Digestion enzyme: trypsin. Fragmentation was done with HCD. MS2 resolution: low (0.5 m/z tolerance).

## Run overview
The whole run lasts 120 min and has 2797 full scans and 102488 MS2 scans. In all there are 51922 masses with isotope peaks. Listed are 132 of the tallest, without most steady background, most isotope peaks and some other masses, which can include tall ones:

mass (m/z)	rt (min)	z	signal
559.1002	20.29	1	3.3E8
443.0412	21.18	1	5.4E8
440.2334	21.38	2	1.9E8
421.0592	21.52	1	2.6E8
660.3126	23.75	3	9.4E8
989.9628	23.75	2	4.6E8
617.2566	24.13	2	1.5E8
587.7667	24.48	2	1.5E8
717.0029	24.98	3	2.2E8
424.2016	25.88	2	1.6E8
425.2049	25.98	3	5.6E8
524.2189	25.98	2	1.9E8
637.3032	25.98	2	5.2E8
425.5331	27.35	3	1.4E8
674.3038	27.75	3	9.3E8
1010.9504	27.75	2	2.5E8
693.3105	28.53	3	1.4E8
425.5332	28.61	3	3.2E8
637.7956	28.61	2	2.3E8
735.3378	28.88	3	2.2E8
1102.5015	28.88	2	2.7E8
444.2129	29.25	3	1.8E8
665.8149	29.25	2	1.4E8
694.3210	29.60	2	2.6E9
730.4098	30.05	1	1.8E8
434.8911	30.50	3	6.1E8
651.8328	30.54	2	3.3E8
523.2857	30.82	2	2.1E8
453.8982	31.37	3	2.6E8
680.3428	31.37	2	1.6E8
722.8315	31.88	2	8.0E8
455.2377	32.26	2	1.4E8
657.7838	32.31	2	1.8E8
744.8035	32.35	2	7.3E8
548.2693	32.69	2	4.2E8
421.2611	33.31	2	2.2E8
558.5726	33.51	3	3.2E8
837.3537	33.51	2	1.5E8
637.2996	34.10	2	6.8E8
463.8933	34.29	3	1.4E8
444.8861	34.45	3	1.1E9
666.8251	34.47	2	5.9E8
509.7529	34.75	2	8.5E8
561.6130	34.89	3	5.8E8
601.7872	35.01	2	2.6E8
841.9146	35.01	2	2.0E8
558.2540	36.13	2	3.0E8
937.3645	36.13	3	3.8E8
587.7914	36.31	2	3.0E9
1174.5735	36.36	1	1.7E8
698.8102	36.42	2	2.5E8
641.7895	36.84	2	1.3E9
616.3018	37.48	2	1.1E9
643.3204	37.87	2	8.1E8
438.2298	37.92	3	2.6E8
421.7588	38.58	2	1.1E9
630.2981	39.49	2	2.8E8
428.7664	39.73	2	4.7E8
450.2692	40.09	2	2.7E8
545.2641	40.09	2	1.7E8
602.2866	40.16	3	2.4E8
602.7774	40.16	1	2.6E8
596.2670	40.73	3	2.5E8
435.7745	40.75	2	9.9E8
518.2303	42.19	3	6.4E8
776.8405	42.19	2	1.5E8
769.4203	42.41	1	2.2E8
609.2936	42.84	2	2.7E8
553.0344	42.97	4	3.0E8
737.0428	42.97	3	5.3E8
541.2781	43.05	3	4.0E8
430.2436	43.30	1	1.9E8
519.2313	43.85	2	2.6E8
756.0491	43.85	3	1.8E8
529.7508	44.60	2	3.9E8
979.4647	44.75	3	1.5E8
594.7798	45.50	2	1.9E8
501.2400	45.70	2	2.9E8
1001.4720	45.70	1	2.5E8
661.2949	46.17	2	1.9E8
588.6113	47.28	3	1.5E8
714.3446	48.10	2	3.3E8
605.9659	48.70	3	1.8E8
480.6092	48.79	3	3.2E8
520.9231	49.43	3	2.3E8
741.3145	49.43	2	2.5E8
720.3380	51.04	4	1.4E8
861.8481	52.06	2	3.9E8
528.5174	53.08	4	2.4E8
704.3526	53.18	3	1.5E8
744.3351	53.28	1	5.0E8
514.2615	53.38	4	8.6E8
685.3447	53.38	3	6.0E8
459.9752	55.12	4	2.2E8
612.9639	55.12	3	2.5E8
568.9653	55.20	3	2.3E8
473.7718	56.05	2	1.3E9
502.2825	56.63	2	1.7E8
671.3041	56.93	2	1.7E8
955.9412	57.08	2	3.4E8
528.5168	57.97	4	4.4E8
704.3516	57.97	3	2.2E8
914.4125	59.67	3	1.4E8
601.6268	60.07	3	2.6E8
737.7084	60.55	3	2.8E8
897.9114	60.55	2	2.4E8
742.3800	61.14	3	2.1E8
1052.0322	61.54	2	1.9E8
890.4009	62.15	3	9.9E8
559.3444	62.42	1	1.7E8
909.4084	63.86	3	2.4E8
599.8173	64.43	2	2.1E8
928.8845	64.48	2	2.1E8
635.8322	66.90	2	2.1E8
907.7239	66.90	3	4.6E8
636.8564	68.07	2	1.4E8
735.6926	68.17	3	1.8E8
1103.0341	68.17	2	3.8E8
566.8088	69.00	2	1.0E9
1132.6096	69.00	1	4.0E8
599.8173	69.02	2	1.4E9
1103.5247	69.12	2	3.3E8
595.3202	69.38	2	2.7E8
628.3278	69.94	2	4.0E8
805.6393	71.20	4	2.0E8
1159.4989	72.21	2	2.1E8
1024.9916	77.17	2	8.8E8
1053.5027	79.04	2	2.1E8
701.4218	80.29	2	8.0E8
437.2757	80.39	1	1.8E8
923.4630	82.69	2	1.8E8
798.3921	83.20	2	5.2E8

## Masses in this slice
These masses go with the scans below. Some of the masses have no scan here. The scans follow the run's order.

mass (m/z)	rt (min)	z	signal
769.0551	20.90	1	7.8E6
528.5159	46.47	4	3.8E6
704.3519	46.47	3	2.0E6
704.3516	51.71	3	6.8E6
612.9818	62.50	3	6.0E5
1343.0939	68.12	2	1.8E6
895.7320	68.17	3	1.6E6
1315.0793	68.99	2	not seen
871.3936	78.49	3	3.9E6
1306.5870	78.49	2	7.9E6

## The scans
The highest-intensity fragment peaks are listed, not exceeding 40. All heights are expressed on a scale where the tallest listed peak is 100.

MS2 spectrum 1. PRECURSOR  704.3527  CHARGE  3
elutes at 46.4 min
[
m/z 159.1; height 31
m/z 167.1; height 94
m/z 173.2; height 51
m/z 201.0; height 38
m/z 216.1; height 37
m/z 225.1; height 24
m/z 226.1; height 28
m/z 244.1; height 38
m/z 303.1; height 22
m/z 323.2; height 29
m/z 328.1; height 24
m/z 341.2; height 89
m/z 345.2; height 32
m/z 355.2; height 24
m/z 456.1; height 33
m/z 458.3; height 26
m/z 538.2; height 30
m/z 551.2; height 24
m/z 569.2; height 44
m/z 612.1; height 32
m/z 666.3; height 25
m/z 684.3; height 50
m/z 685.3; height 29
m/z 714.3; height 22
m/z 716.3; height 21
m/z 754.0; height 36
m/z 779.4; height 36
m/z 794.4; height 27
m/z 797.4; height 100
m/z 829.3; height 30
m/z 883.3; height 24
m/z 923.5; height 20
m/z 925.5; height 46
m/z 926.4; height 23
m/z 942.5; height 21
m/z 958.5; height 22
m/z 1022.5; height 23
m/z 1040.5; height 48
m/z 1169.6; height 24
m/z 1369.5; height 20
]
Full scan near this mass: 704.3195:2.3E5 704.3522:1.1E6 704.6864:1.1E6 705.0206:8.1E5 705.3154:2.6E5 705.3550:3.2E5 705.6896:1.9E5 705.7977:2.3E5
Possible peptides:
#1 LSQEFHSLEDKLDLDH[Carbamidomethyl]K | 0.75
#2 none of these | 0.25
Annotation: 797.4 -> y6, 341.2 -> y2, 684.3 -> y5, 1040.5 -> y8, 925.5 -> y7, 569.2 -> y4, 201.0 -> b2, 754.0 -> y12^2+, 456.1 -> y3, 829.3 -> b7, 323.2 -> y2-H2O, 458.3 -> b4, 666.3 -> y5-H2O, 883.3 -> y14-NH3^2+ or y14-H2O^2+, 551.2 -> y4-H2O, 1169.6 -> y9, 1022.5 -> y8-H2O, 926.4 -> y7 isotope, 303.1 -> b5^2+, 714.3 -> b12^2+ or a6, 942.5 -> b8, 1369.5 -> y11

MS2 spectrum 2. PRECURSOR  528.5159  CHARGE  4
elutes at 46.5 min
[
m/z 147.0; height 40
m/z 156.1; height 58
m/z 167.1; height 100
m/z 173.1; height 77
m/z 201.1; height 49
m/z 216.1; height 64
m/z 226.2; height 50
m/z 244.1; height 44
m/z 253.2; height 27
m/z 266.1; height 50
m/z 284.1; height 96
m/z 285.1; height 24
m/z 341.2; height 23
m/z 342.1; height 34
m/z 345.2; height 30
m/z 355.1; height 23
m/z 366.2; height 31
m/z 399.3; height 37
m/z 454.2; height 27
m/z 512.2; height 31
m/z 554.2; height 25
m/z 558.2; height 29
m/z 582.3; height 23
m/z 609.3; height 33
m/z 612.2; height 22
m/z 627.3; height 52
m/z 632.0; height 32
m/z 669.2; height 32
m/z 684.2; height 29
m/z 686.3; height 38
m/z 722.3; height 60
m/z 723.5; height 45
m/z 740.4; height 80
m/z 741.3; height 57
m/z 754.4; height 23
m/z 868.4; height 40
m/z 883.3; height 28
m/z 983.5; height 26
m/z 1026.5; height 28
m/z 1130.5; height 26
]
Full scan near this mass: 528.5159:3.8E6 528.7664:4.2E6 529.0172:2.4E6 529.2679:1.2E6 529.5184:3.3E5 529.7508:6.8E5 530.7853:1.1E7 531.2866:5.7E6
Possible peptides:
#1 LSQEFH[Carbamidomethyl]SLEDKLDLDHK | 0.35
#2 LSQEFHSLE[Carbamidomethyl]DKLDLDHK | 0.10
#3 LSQE[Carbamidomethyl]FHSLEDKLDLDHK | 0.10
#4 [Carbamidomethyl]-LSQEFHSLEDKLDLDHK | 0.10
#5 none of these | 0.35
Localization is not certain.
Annotation for the leading candidate: 284.1 -> y2, 740.4 -> y6, 173.1 -> a2, 627.3 -> y5, 266.1 -> y2-H2O, 201.1 -> b2, 868.4 -> y7, 147.0 -> y1, 686.3 -> b11^2+, 399.3 -> y3, 512.2 -> y4, 883.3 -> y14-H2O^2+ or y14-NH3^2+, 983.5 -> y8, 754.4 -> y12^2+

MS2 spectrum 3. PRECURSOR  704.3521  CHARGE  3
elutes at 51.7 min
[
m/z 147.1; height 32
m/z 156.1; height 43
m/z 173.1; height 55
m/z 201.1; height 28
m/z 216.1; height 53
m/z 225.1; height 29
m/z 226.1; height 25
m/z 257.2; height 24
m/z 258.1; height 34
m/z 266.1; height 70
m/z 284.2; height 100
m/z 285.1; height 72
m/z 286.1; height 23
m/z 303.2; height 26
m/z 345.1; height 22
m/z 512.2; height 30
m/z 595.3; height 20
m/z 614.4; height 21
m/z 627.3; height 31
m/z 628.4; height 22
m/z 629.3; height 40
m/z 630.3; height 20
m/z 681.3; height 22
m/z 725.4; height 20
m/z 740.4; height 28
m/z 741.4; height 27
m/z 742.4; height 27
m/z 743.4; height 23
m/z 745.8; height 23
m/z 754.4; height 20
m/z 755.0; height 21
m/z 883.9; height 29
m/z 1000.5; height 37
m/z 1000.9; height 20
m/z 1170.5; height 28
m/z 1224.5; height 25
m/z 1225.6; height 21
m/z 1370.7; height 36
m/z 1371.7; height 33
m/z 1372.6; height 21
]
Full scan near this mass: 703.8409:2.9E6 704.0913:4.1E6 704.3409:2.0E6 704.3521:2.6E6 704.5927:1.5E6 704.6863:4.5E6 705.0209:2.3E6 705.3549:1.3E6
Possible peptides:
#1 [Carbamidomethyl]-LSQEFHSLEDKLDLDHK | 0.20
#2 LSQE[Carbamidomethyl]FHSLEDKLDLDHK | 0.10
#3 none of these | 0.70
Localization is not certain.
Annotation for the leading candidate: 284.2 -> y2, 266.1 -> y2-H2O, 258.1 -> b2, 147.1 -> y1, 627.3 -> y5, 512.2 -> y4, 740.4 -> y6, 725.4 -> y12^2+

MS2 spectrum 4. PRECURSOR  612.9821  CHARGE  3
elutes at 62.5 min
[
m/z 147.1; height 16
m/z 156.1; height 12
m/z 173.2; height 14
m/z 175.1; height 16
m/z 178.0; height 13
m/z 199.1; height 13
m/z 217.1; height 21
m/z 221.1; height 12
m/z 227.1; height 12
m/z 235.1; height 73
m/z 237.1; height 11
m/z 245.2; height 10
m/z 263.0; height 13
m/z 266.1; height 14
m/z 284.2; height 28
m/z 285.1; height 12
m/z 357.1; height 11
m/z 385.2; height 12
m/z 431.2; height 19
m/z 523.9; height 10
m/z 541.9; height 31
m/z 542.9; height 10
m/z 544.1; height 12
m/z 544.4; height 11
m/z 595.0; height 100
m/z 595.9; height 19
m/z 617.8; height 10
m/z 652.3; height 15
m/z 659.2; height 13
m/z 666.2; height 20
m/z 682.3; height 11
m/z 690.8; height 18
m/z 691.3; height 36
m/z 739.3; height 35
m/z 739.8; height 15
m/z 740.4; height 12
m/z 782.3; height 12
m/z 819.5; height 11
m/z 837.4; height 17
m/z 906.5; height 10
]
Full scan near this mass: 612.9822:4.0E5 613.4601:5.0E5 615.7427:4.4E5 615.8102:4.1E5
Possible peptides:
#1 YVPPPFSDDKFIFHK | 0.99
Annotation: 235.1 -> a2, 691.3 -> y5, 739.3 -> y12^2+, 284.2 -> y2, 431.2 -> y3, 690.8 -> y11^2+, 147.1 -> y1, 266.1 -> y2-H2O, 263.0 -> b2, 544.1 -> y4, 819.5 -> y6, 245.2 -> b2-H2O

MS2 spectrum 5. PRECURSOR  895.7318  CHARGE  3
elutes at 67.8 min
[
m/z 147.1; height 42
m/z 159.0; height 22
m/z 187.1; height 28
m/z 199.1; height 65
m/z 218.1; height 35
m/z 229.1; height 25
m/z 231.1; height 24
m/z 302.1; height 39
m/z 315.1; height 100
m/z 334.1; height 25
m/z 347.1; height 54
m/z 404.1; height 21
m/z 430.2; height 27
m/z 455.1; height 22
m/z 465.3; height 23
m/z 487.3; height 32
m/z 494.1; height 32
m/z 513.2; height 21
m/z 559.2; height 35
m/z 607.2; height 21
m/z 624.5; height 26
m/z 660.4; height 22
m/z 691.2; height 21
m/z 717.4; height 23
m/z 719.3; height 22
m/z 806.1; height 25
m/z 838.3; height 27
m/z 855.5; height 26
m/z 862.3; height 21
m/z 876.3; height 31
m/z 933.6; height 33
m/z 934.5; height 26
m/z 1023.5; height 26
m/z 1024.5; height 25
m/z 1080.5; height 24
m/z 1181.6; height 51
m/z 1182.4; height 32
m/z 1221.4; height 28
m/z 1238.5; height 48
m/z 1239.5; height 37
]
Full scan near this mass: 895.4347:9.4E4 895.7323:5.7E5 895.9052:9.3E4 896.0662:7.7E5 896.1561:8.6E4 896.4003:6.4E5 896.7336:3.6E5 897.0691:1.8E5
Possible peptides:
#1 LLNNWDVC[Carbamidomethyl]ADM[Oxidation]VGTFTD[Carbamidomethyl]TEDPAK | 0.45
#2 LLNNWDVC[Carbamidomethyl]AD[Carbamidomethyl]M[Oxidation]VGTFTDTEDPAK | 0.10
#3 LLNNWDVC[Carbamidomethyl]ADM[Oxidation]VGTFTDTED[Carbamidomethyl]PAK | 0.10
#4 LLNNWDVC[Carbamidomethyl]ADM[Oxidation]VGTFTDTE[Carbamidomethyl]DPAK | 0.05
#5 none of these | 0.30
Localization is not certain.
Annotation for the leading candidate: 315.1 -> y3, 199.1 -> a2, 1181.6 -> y10, 1238.5 -> y11, 147.1 -> y1, 1239.5 -> y11 isotope, 218.1 -> y2, 559.2 -> y5, 933.6 -> y8, 1182.4 -> y10 isotope, 838.3 -> b7-NH3, 430.2 -> y4, 855.5 -> b7, 1080.5 -> y9, 660.4 -> y6, 159.0 -> imm(W), 455.1 -> b4

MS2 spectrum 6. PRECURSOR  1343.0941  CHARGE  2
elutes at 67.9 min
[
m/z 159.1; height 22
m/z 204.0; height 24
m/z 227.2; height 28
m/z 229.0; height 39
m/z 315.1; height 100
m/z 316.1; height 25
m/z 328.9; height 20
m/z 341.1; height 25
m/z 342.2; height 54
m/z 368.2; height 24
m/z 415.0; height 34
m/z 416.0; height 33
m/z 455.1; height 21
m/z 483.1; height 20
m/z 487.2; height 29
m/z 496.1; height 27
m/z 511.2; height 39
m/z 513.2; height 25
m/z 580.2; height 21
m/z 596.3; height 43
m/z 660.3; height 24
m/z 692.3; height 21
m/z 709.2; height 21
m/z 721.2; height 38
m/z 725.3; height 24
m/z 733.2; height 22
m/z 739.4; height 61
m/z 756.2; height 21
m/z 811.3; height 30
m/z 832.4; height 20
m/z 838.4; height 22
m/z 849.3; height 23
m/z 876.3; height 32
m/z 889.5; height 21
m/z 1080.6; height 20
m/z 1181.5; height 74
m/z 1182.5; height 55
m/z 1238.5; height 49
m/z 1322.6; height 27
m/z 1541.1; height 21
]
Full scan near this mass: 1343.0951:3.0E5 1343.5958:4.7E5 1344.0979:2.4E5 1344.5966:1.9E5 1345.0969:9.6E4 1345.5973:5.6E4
Possible peptides:
#1 LLNNWDVC[Carbamidomethyl]ADM[Oxidation]VGTFTD[Carbamidomethyl]TEDPAK | 0.20
#2 LLNNWDVC[Carbamidomethyl]ADM[Oxidation]VGTFTDTED[Carbamidomethyl]PAK | 0.15
#3 none of these | 0.65
Localization is not certain.
Annotation for the leading candidate: 315.1 -> y3, 1181.5 -> y10, 739.4 -> b6-NH3, 1182.5 -> y10 isotope, 1238.5 -> y11, 227.2 -> b2, 341.1 -> b3, 660.3 -> y6, 838.4 -> b7-NH3, 159.1 -> imm(W), 455.1 -> b4, 756.2 -> b6, 832.4 -> y7, 1080.6 -> y9

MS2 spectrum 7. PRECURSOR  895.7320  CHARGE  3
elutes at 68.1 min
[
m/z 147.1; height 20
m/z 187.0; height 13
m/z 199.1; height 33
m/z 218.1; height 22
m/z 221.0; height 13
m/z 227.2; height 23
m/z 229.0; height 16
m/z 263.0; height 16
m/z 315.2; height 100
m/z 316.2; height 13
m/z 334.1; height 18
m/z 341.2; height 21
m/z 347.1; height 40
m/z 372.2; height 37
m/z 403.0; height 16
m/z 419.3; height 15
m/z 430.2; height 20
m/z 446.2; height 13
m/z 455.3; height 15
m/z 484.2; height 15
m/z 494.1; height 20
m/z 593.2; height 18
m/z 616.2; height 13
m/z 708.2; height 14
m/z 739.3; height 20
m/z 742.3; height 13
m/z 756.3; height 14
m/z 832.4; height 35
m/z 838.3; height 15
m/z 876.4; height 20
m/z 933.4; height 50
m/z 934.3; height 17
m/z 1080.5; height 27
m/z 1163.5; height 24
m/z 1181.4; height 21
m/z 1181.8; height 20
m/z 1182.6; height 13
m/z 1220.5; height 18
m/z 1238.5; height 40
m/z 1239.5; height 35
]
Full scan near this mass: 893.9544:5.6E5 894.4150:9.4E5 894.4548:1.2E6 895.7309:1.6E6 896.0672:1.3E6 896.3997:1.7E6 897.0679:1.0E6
Possible peptides:
#1 LLNNWDVC[Carbamidomethyl]ADM[Oxidation]VGTFTDTE[Carbamidomethyl]DPAK | 0.55
#2 LLNNWDVC[Carbamidomethyl]ADM[Oxidation]VGTFTD[Carbamidomethyl]TEDPAK | 0.15
#3 none of these | 0.30
Localization is not certain.
Annotation for the leading candidate: 315.2 -> y3, 933.4 -> y8, 1238.5 -> y11, 832.4 -> y7, 1239.5 -> y11 isotope, 199.1 -> a2, 1080.5 -> y9, 1163.5 -> y10-H2O, 227.2 -> b2, 218.1 -> y2, 341.2 -> b3, 1181.4 -> y10, 739.3 -> b6-NH3, 147.1 -> y1, 430.2 -> y4, 1220.5 -> y11-H2O, 934.3 -> y8 isotope, 838.3 -> b7-NH3, 455.3 -> b4, 756.3 -> b6, 616.2 -> y5

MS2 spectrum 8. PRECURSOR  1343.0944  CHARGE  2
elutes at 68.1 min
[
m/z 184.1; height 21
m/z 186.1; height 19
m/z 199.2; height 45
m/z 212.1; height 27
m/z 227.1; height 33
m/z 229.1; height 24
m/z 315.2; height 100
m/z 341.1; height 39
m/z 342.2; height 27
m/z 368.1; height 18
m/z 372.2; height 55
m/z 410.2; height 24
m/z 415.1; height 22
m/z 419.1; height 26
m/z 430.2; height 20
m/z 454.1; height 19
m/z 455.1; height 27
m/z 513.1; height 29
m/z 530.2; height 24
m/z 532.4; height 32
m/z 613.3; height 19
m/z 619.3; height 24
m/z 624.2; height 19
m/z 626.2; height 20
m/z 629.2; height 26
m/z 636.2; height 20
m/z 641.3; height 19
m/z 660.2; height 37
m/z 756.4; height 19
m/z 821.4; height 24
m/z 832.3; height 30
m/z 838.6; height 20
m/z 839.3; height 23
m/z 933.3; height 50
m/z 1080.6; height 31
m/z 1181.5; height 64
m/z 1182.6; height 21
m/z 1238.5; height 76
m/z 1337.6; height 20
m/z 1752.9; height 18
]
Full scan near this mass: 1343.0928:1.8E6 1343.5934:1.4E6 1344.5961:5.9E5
Possible peptides:
#1 LLNNWDVC[Carbamidomethyl]ADM[Oxidation]VGTFTD[Carbamidomethyl]TEDPAK | 0.70
#2 none of these | 0.30
Annotation: 315.2 -> y3, 1238.5 -> y11, 1181.5 -> y10, 933.3 -> y8, 199.2 -> a2, 341.1 -> b3, 660.2 -> y6, 227.1 -> b2, 1080.6 -> y9, 832.3 -> y7, 455.1 -> b4, 1182.6 -> y10 isotope, 1337.6 -> y12, 430.2 -> y4, 624.2 -> b5-NH3, 756.4 -> b6, 641.3 -> b5, 613.3 -> a5, 1752.9 -> b15

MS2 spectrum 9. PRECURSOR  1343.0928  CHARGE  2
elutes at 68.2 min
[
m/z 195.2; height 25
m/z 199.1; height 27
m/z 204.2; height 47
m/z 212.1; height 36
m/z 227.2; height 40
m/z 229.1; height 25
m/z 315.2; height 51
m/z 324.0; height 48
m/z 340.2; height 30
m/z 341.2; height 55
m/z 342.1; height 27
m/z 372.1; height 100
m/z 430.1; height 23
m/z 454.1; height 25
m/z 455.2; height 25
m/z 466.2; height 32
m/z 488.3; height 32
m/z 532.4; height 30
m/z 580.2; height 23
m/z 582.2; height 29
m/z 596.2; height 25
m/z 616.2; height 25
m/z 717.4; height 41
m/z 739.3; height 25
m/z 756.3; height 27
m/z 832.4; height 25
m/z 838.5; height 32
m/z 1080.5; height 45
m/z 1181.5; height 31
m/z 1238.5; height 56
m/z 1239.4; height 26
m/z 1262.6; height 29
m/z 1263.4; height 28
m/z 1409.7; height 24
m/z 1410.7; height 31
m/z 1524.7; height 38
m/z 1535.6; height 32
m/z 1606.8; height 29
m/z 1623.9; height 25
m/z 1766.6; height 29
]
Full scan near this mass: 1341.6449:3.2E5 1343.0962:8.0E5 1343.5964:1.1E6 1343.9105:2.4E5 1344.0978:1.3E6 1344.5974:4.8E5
Possible peptides:
#1 LLNNWDVC[Carbamidomethyl]ADM[Oxidation]VGTFTDTE[Carbamidomethyl]DPAK | 0.70
#2 none of these | 0.30
Annotation: 1238.5 -> y11, 341.2 -> b3, 315.2 -> y3, 1080.5 -> y9, 717.4 -> y6, 227.2 -> b2, 838.5 -> b7-NH3, 1181.5 -> y10, 199.1 -> a2, 756.3 -> b6, 1239.4 -> y11 isotope, 739.3 -> b6-NH3, 455.2 -> b4, 832.4 -> y7, 616.2 -> y5, 430.1 -> y4

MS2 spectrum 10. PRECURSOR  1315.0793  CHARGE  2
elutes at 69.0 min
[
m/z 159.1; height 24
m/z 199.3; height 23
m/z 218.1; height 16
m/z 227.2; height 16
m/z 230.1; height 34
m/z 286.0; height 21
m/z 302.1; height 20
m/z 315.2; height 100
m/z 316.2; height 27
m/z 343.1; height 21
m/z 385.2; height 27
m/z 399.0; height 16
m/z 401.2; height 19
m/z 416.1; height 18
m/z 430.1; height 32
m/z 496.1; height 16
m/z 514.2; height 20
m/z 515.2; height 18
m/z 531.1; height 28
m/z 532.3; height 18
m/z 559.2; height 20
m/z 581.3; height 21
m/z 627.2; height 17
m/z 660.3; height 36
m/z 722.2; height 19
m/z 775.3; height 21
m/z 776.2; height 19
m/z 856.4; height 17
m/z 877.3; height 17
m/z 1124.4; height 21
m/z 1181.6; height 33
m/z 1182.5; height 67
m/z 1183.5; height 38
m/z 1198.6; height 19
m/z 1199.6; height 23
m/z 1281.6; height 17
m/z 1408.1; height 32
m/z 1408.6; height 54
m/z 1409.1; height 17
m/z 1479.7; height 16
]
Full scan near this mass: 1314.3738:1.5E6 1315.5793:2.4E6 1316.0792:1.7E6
Possible peptides:
#1 LLN[Deamidated]NWDVC[Carbamidomethyl]ADM[Oxidation]VGTFTDTEDPAK | 0.40
#2 LLNN[Deamidated]WDVC[Carbamidomethyl]ADM[Oxidation]VGTFTDTEDPAK | 0.35
#3 none of these | 0.25
Localization is not certain.
Annotation for the leading candidate: 315.2 -> y3, 660.3 -> y6, 1181.6 -> y11, 430.1 -> y4, 159.1 -> imm(W), 199.3 -> a2, 1124.4 -> y10, 775.3 -> y7, 559.2 -> y5, 856.4 -> b7, 227.2 -> b2, 218.1 -> y2

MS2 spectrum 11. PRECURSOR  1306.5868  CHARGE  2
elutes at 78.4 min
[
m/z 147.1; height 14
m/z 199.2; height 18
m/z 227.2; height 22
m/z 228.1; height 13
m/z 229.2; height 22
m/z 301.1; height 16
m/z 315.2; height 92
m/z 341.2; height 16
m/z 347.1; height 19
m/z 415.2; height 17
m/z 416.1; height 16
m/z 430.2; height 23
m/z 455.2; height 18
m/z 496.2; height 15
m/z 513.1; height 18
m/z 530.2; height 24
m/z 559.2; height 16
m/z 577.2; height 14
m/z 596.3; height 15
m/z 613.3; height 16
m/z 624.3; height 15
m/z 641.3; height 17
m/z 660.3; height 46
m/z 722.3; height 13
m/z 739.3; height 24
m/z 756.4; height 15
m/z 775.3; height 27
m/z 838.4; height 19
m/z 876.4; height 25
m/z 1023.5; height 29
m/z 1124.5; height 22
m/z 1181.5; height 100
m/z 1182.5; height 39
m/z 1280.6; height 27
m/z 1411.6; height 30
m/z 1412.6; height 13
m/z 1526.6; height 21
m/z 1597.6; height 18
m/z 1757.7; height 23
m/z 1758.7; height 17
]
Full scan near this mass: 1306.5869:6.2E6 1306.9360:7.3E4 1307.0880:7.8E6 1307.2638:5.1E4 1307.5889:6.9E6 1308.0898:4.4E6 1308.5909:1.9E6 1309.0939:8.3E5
Possible peptides:
#1 LLNNWDVC[Carbamidomethyl]ADMVGTFTDTEDPAK | 0.99
Annotation: 1181.5 -> y11, 315.2 -> y3, 660.3 -> y6, 1182.5 -> y11 isotope, 1411.6 -> y13, 1023.5 -> y9, 775.3 -> y7, 1280.6 -> y12, 876.4 -> y8, 739.3 -> b6-NH3, 1757.7 -> y16, 430.2 -> y4, 1124.5 -> y10, 227.2 -> b2, 1526.6 -> y14, 838.4 -> b7-NH3, 1597.6 -> y15, 199.2 -> a2, 455.2 -> b4, 1758.7 -> y16 isotope, 641.3 -> b5, 613.3 -> a5, 559.2 -> y5, 341.2 -> b3, 756.4 -> b6, 624.3 -> b5-NH3, 147.1 -> y1, 1412.6 -> y13 isotope

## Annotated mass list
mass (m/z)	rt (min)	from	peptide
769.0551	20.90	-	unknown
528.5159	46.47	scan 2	LSQEFH[Carbamidomethyl]SLEDKLDLDHK (only a guess)
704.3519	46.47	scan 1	LSQEFHSLEDKLDLDH[Carbamidomethyl]K (uncertain)
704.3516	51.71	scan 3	[Carbamidomethyl]-LSQEFHSLEDKLDLDHK (only a guess)
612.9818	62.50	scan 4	YVPPPFSDDKFIFHK
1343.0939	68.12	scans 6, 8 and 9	LLNNWDVC[Carbamidomethyl]ADM[Oxidation]VGTFTD[Carbamidomethyl]TEDPAK (uncertain)
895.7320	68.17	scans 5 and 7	LLNNWDVC[Carbamidomethyl]ADM[Oxidation]VGTFTDTE[Carbamidomethyl]DPAK (uncertain)
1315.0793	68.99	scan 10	LLN[Deamidated]NWDVC[Carbamidomethyl]ADM[Oxidation]VGTFTDTEDPAK (only a guess)
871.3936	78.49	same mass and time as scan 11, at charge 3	LLNNWDVC[Carbamidomethyl]ADMVGTFTDTEDPAK
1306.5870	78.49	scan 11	LLNNWDVC[Carbamidomethyl]ADMVGTFTDTEDPAK